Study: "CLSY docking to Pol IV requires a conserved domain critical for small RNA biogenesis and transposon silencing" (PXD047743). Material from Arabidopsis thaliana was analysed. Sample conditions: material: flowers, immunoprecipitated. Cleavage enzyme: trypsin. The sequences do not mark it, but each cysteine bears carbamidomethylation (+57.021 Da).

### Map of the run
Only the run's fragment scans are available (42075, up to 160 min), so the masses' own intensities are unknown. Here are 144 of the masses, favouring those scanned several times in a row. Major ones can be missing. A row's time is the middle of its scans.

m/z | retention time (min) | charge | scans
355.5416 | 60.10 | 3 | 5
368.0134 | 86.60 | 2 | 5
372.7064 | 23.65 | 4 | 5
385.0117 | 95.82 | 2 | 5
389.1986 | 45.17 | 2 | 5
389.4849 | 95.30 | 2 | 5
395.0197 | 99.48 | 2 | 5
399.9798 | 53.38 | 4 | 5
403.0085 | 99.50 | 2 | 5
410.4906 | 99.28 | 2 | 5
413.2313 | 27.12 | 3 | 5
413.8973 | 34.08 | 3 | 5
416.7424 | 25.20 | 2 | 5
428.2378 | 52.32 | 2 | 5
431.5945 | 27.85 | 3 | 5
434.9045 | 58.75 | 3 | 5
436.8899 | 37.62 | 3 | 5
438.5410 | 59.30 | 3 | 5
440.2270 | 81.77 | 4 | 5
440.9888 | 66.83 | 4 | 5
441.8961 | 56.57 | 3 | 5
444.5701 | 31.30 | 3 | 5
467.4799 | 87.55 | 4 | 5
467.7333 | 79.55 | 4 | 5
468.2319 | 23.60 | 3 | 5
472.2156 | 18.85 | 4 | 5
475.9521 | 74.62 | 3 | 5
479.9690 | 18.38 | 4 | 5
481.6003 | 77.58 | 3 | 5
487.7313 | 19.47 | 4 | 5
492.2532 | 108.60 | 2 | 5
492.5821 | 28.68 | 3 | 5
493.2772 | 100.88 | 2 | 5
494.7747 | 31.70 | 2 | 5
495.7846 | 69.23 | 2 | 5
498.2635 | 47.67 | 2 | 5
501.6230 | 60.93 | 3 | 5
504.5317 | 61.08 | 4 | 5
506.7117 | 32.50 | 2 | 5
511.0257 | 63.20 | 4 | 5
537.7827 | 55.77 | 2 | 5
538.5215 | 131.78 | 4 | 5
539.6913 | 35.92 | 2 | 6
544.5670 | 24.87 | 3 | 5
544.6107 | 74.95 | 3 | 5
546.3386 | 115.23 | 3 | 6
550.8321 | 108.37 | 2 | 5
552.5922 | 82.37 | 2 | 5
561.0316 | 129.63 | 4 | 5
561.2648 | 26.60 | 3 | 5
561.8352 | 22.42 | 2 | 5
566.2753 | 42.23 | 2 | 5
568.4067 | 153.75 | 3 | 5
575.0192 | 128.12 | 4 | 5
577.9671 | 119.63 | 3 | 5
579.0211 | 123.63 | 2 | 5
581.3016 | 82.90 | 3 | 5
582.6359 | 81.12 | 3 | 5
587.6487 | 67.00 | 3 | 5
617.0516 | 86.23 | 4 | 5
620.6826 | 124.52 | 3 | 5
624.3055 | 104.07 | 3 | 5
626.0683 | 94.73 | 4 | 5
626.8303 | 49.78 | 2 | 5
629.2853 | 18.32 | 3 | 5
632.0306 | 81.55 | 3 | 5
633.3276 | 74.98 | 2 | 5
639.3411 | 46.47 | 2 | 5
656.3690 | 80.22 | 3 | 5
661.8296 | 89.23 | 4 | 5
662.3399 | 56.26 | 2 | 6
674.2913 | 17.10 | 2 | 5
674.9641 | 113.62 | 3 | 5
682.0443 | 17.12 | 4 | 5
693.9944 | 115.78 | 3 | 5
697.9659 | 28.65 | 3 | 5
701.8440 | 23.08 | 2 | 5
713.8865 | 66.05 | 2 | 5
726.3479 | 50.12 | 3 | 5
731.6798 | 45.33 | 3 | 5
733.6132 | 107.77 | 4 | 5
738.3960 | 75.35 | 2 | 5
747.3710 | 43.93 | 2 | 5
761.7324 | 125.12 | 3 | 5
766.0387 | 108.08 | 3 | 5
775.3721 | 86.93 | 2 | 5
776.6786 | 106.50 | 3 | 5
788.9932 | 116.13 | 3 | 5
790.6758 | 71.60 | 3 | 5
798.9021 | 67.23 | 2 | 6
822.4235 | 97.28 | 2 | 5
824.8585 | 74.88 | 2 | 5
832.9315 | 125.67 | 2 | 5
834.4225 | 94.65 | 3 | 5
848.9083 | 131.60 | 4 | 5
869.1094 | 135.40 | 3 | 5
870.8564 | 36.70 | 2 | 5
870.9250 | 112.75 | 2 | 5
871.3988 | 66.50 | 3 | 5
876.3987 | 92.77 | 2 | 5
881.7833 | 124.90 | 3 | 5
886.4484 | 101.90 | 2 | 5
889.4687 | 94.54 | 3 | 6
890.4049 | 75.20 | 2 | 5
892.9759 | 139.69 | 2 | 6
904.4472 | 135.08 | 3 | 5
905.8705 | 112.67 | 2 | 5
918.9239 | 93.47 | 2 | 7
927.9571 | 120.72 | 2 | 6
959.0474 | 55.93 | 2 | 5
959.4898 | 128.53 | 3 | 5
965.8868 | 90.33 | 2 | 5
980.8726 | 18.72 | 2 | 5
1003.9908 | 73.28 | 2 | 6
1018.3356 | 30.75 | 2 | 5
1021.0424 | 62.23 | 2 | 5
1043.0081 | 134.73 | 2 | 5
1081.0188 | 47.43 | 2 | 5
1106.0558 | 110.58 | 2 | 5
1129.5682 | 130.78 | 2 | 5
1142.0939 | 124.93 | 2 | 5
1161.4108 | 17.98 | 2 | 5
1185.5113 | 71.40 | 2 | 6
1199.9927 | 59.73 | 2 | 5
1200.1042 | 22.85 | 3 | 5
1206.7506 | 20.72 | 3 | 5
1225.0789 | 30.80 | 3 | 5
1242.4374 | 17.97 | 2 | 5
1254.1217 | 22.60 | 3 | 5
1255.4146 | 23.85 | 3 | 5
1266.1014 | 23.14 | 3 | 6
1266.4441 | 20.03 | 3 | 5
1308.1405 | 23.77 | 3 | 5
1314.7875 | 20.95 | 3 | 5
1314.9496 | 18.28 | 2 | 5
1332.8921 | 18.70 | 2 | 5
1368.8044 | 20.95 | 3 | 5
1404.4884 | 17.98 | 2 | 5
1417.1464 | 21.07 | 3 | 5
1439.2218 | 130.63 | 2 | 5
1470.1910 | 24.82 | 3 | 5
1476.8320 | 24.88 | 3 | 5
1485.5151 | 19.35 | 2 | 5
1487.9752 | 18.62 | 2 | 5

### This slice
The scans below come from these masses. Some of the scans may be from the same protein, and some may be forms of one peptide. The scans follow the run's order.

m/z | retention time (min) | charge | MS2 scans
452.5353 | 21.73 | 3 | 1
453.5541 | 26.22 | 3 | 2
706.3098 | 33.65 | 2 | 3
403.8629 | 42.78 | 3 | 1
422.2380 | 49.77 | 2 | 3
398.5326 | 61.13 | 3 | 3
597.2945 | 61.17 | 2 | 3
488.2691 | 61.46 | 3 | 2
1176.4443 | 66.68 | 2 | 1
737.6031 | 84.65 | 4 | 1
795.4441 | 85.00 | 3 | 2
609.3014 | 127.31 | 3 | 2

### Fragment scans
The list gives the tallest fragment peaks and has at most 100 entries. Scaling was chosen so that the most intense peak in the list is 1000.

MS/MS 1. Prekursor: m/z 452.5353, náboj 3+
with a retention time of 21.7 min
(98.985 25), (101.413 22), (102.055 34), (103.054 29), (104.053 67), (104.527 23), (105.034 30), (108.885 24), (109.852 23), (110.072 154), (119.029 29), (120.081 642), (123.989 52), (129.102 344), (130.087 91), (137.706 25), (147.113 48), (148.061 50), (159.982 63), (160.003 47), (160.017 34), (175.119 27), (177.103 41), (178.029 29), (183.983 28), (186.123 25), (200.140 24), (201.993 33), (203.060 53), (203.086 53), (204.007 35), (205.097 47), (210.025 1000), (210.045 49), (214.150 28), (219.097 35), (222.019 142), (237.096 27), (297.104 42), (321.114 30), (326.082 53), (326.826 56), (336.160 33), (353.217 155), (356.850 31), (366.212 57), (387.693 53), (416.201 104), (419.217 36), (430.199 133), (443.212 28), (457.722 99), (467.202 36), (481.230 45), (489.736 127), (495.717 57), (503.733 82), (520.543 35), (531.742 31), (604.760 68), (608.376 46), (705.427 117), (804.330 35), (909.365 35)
Rank 1: FGGGKHGGGGGHMAE, probability 90%
From: Tapetal oleosin GRP-17 (GRP17, Q9LY09)
Fragment annotation: [(102.055, "immonium E"), (104.053, "immonium M"), (110.072, "immonium H"), (120.081, "immonium F"), (148.061, "y1"), (177.103, "a2"), (205.097, "b2"), (219.097, "y2"), (503.733, "b12++"), (604.760, "y14++"), (909.365, "y10")]

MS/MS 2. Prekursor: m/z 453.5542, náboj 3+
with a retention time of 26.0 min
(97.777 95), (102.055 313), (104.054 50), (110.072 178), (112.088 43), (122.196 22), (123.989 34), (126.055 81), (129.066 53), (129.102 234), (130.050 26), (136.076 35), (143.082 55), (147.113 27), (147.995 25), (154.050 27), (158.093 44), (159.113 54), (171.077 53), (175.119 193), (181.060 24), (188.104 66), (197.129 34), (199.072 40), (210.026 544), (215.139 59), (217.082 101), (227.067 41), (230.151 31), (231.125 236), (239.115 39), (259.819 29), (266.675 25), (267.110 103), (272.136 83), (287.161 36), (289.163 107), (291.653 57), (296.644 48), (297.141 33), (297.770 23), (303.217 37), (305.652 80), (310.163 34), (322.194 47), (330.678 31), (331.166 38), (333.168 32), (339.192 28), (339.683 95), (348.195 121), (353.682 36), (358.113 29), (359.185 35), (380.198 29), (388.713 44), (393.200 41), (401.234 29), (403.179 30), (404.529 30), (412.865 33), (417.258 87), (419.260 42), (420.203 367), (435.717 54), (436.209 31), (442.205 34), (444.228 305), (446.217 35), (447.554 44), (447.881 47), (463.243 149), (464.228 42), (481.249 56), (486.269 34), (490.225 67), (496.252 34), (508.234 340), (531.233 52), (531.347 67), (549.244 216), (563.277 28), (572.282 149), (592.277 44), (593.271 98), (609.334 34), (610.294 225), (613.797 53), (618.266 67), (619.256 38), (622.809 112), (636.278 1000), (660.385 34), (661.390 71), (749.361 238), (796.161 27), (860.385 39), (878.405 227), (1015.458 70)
Rank 1: NTKHEISEMNR, probability 99%
From: Keratin, type II cytoskeletal 5 (KRT5, P13647, Homo sapiens) (or a close relative), a common contaminant
Fragment annotation: [(102.055, "immonium E"), (104.054, "immonium M"), (110.072, "immonium H"), (112.088, "immonium R-NH3"), (158.093, "y1-NH3"), (175.119, "y1"), (188.104, "a2"), (199.072, "b2-NH3"), (217.082, "internal-SE"), (230.151, "internal-TK"), (239.115, "internal-HE-CO"), (267.110, "internal-HE"), (272.136, "y2-NH3"), (289.163, "y2"), (296.644, "b5-H2O++"), (297.141, "b5-NH3++"), (305.652, "b5++"), (353.682, "b6-NH3++"), (403.179, "y3-NH3"), (420.203, "y3"), (447.554, "parent-H2O+++"), (447.881, "parent-NH3+++"), (463.243, "b4-H2O"), (464.228, "b4-NH3"), (481.249, "b4"), (496.252, "internal-TKHE"), (508.234, "y8++"), (531.233, "y4-H2O"), (549.244, "y4"), (563.277, "y9-H2O++"), (572.282, "y9++"), (592.277, "b5-H2O"), (593.271, "b5-NH3"), (610.294, "b5"), (613.797, "y10-H2O++"), (618.266, "y5-H2O"), (619.256, "y5-NH3"), (622.809, "y10++"), (636.278, "y5"), (749.361, "y6"), (860.385, "y7-H2O"), (878.405, "y7"), (1015.458, "y8")]

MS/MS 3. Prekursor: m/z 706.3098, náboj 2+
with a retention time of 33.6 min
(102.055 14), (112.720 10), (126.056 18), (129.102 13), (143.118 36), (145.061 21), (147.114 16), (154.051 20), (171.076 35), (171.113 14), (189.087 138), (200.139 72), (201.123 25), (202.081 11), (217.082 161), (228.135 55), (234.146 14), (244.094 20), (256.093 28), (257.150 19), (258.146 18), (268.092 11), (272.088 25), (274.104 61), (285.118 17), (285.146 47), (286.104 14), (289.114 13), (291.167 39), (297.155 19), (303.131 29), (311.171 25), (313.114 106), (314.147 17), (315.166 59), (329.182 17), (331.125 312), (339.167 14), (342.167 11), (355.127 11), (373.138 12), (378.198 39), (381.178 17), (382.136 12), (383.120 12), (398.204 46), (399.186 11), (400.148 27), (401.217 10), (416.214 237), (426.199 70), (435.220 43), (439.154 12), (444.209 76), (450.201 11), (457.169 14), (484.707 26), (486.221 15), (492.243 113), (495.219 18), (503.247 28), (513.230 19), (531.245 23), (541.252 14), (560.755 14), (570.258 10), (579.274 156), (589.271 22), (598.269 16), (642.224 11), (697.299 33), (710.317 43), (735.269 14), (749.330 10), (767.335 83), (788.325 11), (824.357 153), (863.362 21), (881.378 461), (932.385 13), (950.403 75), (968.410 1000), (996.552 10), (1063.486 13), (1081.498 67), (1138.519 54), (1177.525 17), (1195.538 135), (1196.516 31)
Rank 1: SEGGISGGGMSGGSGSK, probability 99%
From: Tapetal oleosin GRP-17 (GRP17, Q9LY09)
Fragment annotation: [(102.055, "immonium E"), (129.102, "y1-H2O"), (143.118, "internal-GI-CO"), (145.061, "internal-SG"), (147.114, "y1"), (171.113, "internal-GI"), (189.087, "a2"), (201.123, "internal-IS"), (202.081, "internal-SGG"), (217.082, "b2"), (228.135, "internal-GGI"), (234.146, "y2"), (244.094, "internal-EGG"), (256.093, "b3-H2O"), (258.146, "internal-GIS"), (274.104, "b3"), (289.114, "internal-SGGS"), (291.167, "y3"), (303.131, "a4"), (313.114, "b4-H2O"), (315.166, "internal-GGIS"), (331.125, "b4"), (378.198, "y4"), (416.214, "a5"), (426.199, "b5-H2O"), (435.220, "y5"), (444.209, "b5"), (484.707, "y12++"), (492.243, "y6"), (503.247, "a6"), (513.230, "b6-H2O"), (531.245, "b6"), (541.252, "y13++"), (560.755, "y14-H2O++"), (579.274, "y7"), (589.271, "y15-H2O++"), (598.269, "y15++"), (697.299, "parent-H2O++"), (710.317, "y8"), (749.330, "y9-H2O"), (767.335, "y9"), (824.357, "y10"), (863.362, "y11-H2O"), (881.378, "y11"), (950.403, "y12-H2O"), (968.410, "y12"), (1063.486, "y13-H2O"), (1081.498, "y13"), (1138.519, "y14"), (1177.525, "y15-H2O"), (1195.538, "y15")]

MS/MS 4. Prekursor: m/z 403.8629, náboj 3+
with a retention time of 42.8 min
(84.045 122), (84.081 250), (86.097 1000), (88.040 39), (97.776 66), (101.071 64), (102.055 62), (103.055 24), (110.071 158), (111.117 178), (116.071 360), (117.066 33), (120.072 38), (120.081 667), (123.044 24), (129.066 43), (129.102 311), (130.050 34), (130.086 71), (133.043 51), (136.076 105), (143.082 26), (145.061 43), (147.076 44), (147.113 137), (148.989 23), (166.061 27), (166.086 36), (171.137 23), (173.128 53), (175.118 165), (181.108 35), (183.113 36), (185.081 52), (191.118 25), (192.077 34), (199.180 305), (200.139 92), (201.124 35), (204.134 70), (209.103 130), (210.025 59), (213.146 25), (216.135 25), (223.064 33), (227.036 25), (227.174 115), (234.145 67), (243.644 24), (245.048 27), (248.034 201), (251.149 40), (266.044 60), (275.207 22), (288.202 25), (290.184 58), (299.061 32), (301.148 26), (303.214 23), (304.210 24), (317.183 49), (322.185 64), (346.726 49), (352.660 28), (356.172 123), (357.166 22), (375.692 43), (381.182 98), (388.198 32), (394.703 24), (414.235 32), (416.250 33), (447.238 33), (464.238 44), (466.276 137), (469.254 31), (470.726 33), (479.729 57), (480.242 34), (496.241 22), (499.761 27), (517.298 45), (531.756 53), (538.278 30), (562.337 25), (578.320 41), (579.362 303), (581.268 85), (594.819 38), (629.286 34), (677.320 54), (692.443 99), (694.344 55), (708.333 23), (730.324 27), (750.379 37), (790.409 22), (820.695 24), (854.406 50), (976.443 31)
Rank 1: FAHLCTVM(+15.99)SK, probability 99%
From: Pyridoxamine 5'-phosphate oxidase family protein (At3g21140, Q8L637)
Fragment annotation: [(84.081, "immonium K-NH3"), (86.097, "immonium L/I"), (110.071, "immonium H"), (120.081, "immonium F"), (129.102, "y1-H2O"), (130.086, "y1-NH3"), (133.043, "immonium C(cam)"), (147.113, "y1"), (191.118, "a2"), (216.135, "y2-H2O"), (234.145, "y2"), (317.183, "y3-CH4SO"), (322.185, "internal-AHL"), (356.172, "b3"), (381.182, "y3"), (416.250, "y4-CH4SO"), (464.238, "y8-CH4SO++"), (469.254, "b4"), (480.242, "y4"), (496.241, "y8++"), (499.761, "y9-CH4SO++"), (517.298, "y5-CH4SO"), (531.756, "y9++"), (629.286, "b5"), (730.324, "b6"), (790.409, "y7-CH4SO"), (854.406, "y7"), (976.443, "b8")]

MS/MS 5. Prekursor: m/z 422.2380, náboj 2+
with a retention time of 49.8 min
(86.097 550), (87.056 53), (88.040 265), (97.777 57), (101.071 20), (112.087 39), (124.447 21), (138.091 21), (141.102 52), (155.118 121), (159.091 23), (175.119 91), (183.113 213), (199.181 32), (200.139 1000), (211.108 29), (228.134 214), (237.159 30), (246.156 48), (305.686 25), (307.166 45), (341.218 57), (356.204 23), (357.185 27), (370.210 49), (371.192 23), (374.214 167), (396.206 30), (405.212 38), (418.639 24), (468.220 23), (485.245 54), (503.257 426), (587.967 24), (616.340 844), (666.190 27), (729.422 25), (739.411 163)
Rank 1: NLLEQAR, probability 99%
From: Pyridoxamine 5'-phosphate oxidase family protein (At3g21140, Q8L637)
Fragment annotation: [(86.097, "immonium L/I"), (87.056, "a1"), (101.071, "immonium Q"), (112.087, "immonium R-NH3"), (175.119, "y1"), (200.139, "a2"), (211.108, "b2-NH3"), (228.134, "b2"), (246.156, "y2"), (341.218, "b3"), (356.204, "y3-H2O"), (357.185, "y3-NH3"), (371.192, "internal-LEQ"), (374.214, "y3"), (485.245, "y4-H2O"), (503.257, "y4"), (616.340, "y5"), (729.422, "y6")]

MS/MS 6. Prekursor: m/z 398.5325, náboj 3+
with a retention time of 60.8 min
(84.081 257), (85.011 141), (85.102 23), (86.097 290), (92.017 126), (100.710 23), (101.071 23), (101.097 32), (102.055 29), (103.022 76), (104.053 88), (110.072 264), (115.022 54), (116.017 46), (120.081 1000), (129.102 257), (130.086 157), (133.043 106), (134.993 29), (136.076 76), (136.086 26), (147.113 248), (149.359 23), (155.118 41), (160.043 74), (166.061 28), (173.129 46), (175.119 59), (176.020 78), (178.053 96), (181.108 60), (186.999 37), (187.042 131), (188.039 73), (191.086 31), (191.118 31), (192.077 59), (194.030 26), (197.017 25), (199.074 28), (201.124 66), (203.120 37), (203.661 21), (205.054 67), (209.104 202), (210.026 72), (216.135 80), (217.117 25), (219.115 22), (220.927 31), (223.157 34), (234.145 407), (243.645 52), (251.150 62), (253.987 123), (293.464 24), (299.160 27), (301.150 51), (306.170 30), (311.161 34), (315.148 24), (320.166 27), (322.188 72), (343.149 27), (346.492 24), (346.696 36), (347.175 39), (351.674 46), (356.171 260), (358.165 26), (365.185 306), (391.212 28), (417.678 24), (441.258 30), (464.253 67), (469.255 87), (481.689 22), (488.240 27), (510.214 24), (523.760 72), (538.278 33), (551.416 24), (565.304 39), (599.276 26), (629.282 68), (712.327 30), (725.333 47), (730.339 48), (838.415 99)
Relative to scan 4, the neutral mass is about 15.99 Da lighter. Shared peaks include scan 4's b3, b4, b5, b6, y1 and y2. Moved by the same mass, divided by the ion's charge: scan 4's y3 to 365.185, y4 to 464.253, y7 to 838.415, y8++ to 488.240, y9++ to 523.760.
Rank 1: FAHLCTVMSK, probability 99%
From: Pyridoxamine 5'-phosphate oxidase family protein (At3g21140, Q8L637)
Fragment annotation: [(84.081, "immonium K-NH3"), (86.097, "immonium L/I"), (104.053, "immonium M"), (110.072, "immonium H"), (120.081, "immonium F"), (129.102, "y1-H2O"), (130.086, "y1-NH3"), (133.043, "immonium C(cam)"), (147.113, "y1"), (173.129, "internal-TV-CO"), (181.108, "internal-AH-CO"), (191.118, "a2"), (201.124, "internal-TV"), (209.104, "internal-AH"), (216.135, "y2-H2O"), (217.117, "y2-NH3"), (219.115, "b2"), (223.157, "internal-HL-CO"), (234.145, "y2"), (251.150, "internal-HL"), (315.148, "b5++"), (322.188, "internal-AHL"), (347.175, "y3-H2O"), (356.171, "b3"), (365.185, "y3"), (441.258, "a4"), (464.253, "y4"), (469.255, "b4"), (488.240, "y8++"), (523.760, "y9++"), (565.304, "y5"), (629.282, "b5"), (712.327, "b6-H2O"), (725.333, "y6"), (730.339, "b6"), (838.415, "y7")]

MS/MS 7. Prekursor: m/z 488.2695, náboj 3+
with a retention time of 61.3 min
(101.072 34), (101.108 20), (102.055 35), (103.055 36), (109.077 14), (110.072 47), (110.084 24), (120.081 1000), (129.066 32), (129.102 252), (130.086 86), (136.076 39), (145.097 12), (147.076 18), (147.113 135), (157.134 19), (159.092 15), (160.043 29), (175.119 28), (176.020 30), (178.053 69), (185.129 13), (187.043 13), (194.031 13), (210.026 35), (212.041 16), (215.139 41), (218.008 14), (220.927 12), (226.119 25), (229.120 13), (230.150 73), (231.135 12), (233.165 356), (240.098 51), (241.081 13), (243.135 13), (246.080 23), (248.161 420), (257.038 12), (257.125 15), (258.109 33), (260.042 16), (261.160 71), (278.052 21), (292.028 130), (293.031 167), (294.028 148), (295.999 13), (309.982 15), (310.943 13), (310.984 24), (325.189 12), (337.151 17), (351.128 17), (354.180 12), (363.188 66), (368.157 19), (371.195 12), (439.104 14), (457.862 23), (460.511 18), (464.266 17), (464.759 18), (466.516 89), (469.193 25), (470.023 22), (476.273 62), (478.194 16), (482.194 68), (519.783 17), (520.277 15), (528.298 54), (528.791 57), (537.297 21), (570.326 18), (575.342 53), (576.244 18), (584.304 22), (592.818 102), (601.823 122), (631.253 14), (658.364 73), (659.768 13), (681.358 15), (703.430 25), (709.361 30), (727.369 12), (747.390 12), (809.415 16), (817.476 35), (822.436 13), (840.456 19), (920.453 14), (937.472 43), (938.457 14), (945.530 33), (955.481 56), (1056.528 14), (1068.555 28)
Rank 1: FLEQQNKVLDTK, probability 99%
From: Keratin, type II cytoskeletal 5 (KRT5, P13647, Homo sapiens) (or a close relative), a common contaminant
Fragment annotation: [(101.072, "immonium Q"), (101.108, "immonium K"), (102.055, "immonium E"), (120.081, "immonium F"), (129.102, "y1-H2O"), (130.086, "y1-NH3"), (147.113, "y1"), (215.139, "internal-LE-CO"), (229.120, "internal-LD"), (230.150, "y2-H2O"), (231.135, "y2-NH3"), (233.165, "a2"), (240.098, "internal-EQ-H2O"), (243.135, "internal-LE"), (248.161, "y2"), (257.125, "internal-QQ"), (258.109, "internal-EQ"), (261.160, "b2"), (363.188, "y3"), (371.195, "internal-LEQ"), (464.266, "y8-H2O++"), (464.759, "y8-NH3++"), (476.273, "y4"), (528.298, "y9-H2O++"), (528.791, "y9-NH3++"), (537.297, "y9++"), (575.342, "y5"), (592.818, "y10-H2O++"), (601.823, "y10++"), (658.364, "y11++"), (703.430, "y6"), (817.476, "y7"), (945.530, "y8")]

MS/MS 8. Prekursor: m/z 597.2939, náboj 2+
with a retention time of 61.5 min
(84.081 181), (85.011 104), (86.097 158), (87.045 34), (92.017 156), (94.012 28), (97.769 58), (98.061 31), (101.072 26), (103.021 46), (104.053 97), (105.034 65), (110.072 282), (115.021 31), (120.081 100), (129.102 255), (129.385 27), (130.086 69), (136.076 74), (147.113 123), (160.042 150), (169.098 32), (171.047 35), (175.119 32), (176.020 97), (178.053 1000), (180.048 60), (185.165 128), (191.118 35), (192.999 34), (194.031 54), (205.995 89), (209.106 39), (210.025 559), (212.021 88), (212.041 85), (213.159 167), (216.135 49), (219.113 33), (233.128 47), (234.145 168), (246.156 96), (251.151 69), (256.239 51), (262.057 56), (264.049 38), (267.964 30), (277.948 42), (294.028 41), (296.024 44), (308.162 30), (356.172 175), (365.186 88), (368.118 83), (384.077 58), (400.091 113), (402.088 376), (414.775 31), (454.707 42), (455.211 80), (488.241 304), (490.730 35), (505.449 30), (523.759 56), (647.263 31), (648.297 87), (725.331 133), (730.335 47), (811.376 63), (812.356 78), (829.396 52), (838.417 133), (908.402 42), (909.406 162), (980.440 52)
Same neutral mass as scan 6, in a different charge state. The peaks in common include that scan's b6, y1, y2, y3, y6, y7, y8++ and y9++.
Rank 1: FAHLCTVMSK, probability 99%
From: Pyridoxamine 5'-phosphate oxidase family protein (At3g21140, Q8L637)
Fragment annotation: [(84.081, "immonium K-NH3"), (86.097, "immonium L/I"), (104.053, "immonium M"), (110.072, "immonium H"), (120.081, "immonium F"), (129.102, "y1-H2O"), (130.086, "y1-NH3"), (147.113, "y1"), (191.118, "a2"), (216.135, "y2-H2O"), (219.113, "b2"), (234.145, "y2"), (356.172, "b3"), (365.186, "y3"), (488.241, "y8++"), (523.759, "y9++"), (725.331, "y6"), (730.335, "b6"), (829.396, "b7"), (838.417, "y7")]

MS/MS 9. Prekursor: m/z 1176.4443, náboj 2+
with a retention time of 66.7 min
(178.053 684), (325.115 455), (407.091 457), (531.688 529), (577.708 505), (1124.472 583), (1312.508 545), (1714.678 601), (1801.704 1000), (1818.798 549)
Rank 1: SMSGGMSGSEEGMSGSEGGMSGGGGGK, probability 60%
From: Tapetal oleosin GRP-17 (GRP17, Q9LY09), if the peptide is right
Fragment annotation: [(1124.472, "y14"), (1312.508, "y16"), (1714.678, "y20"), (1801.704, "y21")]

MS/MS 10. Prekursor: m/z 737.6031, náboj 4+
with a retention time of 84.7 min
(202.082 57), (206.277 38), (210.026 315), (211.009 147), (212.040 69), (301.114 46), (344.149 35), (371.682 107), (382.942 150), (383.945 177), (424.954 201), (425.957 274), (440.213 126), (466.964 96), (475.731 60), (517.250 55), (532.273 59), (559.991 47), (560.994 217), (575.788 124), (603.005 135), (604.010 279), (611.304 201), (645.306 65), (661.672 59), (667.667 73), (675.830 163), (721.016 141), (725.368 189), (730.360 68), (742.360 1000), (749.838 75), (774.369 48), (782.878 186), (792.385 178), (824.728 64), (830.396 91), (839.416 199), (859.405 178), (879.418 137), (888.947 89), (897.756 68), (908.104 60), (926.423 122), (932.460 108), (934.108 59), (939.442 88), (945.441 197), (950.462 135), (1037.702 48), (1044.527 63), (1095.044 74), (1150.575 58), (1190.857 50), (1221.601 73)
Rank 1: LGSNSNGETSHSVIDVEASLAHPQGGGGNR, probability 99%
From: Pyridoxamine 5'-phosphate oxidase family protein (At3g21140, Q8L637)
Fragment annotation: [(202.082, "internal-SN"), (301.114, "internal-NGE"), (371.682, "y8++"), (440.213, "y9++"), (475.731, "y10++"), (517.250, "y6"), (532.273, "y11++"), (575.788, "y12++"), (611.304, "y13++"), (645.306, "y7"), (667.667, "y20+++"), (675.830, "y14++"), (725.368, "y15++"), (730.360, "y22+++"), (742.360, "y8"), (749.838, "b15++"), (774.369, "y16-NH3++"), (782.878, "y16++"), (792.385, "y24+++"), (830.396, "y25+++"), (839.416, "y17++"), (859.405, "y26+++"), (879.418, "y9"), (888.947, "y18++"), (926.423, "y28+++"), (932.460, "y19++"), (945.441, "y29+++"), (950.462, "y10"), (1044.527, "y21++"), (1095.044, "y22++"), (1150.575, "y12"), (1221.601, "y13")]

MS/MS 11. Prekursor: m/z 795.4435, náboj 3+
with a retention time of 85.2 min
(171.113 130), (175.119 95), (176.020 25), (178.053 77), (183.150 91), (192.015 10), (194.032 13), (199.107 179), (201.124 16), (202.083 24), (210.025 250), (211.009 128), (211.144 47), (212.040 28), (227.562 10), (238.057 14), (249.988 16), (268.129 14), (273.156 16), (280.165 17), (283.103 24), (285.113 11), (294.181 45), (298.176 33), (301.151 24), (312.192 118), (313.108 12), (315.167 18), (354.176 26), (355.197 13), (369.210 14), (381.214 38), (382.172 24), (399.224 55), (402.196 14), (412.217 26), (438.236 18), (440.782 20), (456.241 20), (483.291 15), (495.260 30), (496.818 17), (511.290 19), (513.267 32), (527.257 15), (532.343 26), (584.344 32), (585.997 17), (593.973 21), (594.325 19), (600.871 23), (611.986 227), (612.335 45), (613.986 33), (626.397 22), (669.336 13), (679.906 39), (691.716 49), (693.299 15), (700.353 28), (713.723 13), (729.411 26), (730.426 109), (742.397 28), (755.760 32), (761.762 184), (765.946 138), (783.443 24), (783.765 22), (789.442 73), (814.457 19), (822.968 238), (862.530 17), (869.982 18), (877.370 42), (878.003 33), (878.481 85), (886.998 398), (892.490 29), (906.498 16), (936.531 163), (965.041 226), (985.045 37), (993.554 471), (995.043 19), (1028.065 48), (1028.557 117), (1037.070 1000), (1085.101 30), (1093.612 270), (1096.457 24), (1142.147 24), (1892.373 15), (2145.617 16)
Rank 1: TPISGGVQNATSAHALPRPALAVR, probability 99%
From: Pyridoxamine 5'-phosphate oxidase family protein (At3g21140, Q8L637)
Fragment annotation: [(171.113, "a2"), (175.119, "y1"), (183.150, "internal-PI-CO"), (199.107, "b2"), (201.124, "internal-IS"), (202.083, "internal-SGG"), (211.144, "internal-PI"), (280.165, "internal-PIS-H2O"), (294.181, "b3-H2O"), (298.176, "internal-PIS"), (301.151, "internal-SGGV"), (312.192, "b3"), (315.167, "internal-ISGG"), (355.197, "internal-PISG"), (381.214, "b4-H2O"), (399.224, "b4"), (412.217, "internal-PISGG"), (438.236, "b5-H2O"), (456.241, "b5"), (495.260, "b6-H2O"), (496.818, "y9++"), (511.290, "internal-PISGGV"), (513.267, "b6"), (532.343, "y10++"), (584.344, "a7"), (594.325, "b7-H2O"), (600.871, "y11++"), (612.335, "b7"), (626.397, "y6"), (679.906, "y13++"), (691.716, "y21+++"), (729.411, "y22+++"), (730.426, "y14++"), (761.762, "y23+++"), (765.946, "y15++"), (789.442, "parent-H2O+++"), (814.457, "y16-NH3++"), (822.968, "y16++"), (862.530, "y8-NH3"), (878.481, "y17-NH3++"), (886.998, "y17++"), (936.531, "y18++"), (965.041, "y19++"), (985.045, "y20-NH3++"), (993.554, "y20++"), (1028.065, "y21-H2O++"), (1028.557, "y21-NH3++"), (1037.070, "y21++"), (1085.101, "y22-NH3++"), (1093.612, "y22++"), (1142.147, "y23++")]

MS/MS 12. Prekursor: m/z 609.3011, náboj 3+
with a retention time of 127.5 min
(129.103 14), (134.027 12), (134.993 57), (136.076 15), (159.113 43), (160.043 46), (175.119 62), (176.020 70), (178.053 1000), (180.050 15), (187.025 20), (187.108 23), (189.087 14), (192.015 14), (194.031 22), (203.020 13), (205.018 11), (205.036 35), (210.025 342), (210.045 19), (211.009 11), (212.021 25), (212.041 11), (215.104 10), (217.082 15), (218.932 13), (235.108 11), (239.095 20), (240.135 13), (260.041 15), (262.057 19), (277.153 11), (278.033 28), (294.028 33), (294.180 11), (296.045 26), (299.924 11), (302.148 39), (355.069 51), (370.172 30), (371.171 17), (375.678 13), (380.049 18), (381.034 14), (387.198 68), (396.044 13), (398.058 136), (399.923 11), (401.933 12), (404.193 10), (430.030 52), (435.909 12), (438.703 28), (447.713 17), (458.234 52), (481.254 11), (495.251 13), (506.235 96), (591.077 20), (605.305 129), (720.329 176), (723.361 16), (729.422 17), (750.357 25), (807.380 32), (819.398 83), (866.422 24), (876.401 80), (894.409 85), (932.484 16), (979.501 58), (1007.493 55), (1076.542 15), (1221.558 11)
Rank 1: REGYPFGSLVDFAPDR, probability 99%
From: Pyridoxamine 5'-phosphate oxidase family protein (At3g21140, Q8L637)
Fragment annotation: [(136.076, "immonium Y"), (175.119, "y1"), (302.148, "b5++"), (370.172, "y3-NH3"), (375.678, "b6++"), (387.198, "y3"), (404.193, "b7++"), (438.703, "b8-H2O++"), (447.713, "b8++"), (458.234, "y4"), (495.251, "b9-H2O++"), (506.235, "b4"), (605.305, "y5"), (720.329, "y6"), (750.357, "b6"), (807.380, "b7"), (819.398, "y7"), (876.401, "b8-H2O"), (894.409, "b8"), (932.484, "y8"), (979.501, "a9"), (1007.493, "b9"), (1076.542, "y10")]

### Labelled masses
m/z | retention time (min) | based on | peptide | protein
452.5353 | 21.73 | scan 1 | FGGGKHGGGGGHMAE | GRP17
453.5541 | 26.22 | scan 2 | NTKHEISEMNR | KRT5 of Homo sapiens (or a close relative), a contaminant
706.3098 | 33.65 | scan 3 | SEGGISGGGMSGGSGSK | GRP17
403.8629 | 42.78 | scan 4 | FAHLCTVM(+15.99)SK | Pyridoxamine 5'-phosphate oxidase family protein (Q8L637)
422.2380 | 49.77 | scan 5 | NLLEQAR | Pyridoxamine 5'-phosphate oxidase family protein (Q8L637)
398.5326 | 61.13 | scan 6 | FAHLCTVMSK | Pyridoxamine 5'-phosphate oxidase family protein (Q8L637)
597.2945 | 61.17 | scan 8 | FAHLCTVMSK | Pyridoxamine 5'-phosphate oxidase family protein (Q8L637)
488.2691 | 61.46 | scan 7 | FLEQQNKVLDTK | KRT5 of Homo sapiens (or a close relative), a contaminant
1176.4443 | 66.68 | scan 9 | SMSGGMSGSEEGMSGSEGGMSGGGGGK (uncertain) | GRP17, if the peptide is right
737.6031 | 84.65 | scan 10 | LGSNSNGETSHSVIDVEASLAHPQGGGGNR | Pyridoxamine 5'-phosphate oxidase family protein (Q8L637)
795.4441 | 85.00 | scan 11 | TPISGGVQNATSAHALPRPALAVR | Pyridoxamine 5'-phosphate oxidase family protein (Q8L637)
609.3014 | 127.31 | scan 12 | REGYPFGSLVDFAPDR | Pyridoxamine 5'-phosphate oxidase family protein (Q8L637)

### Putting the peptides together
- Scans 1 and 3: 2 peptides of Tapetal oleosin GRP-17 (GRP17, Q9LY09). These scans cover residues 402-418 and 529-543 of its 543 residues. Scan 9 may belong here too.
- Scans 2 and 7: 2 peptides of Keratin, type II cytoskeletal 5 (KRT5, P13647, Homo sapiens), a common contaminant. These scans cover residues 188-199 and 381-391 of its 590 residues.
- Scans 4, 5, 6, 8, 10, 11 and 12: 5 peptides of Pyridoxamine 5'-phosphate oxidase family protein (At3g21140, Q8L637). These scans cover residues 90-119, 125-165 and 170-185 of its 387 residues.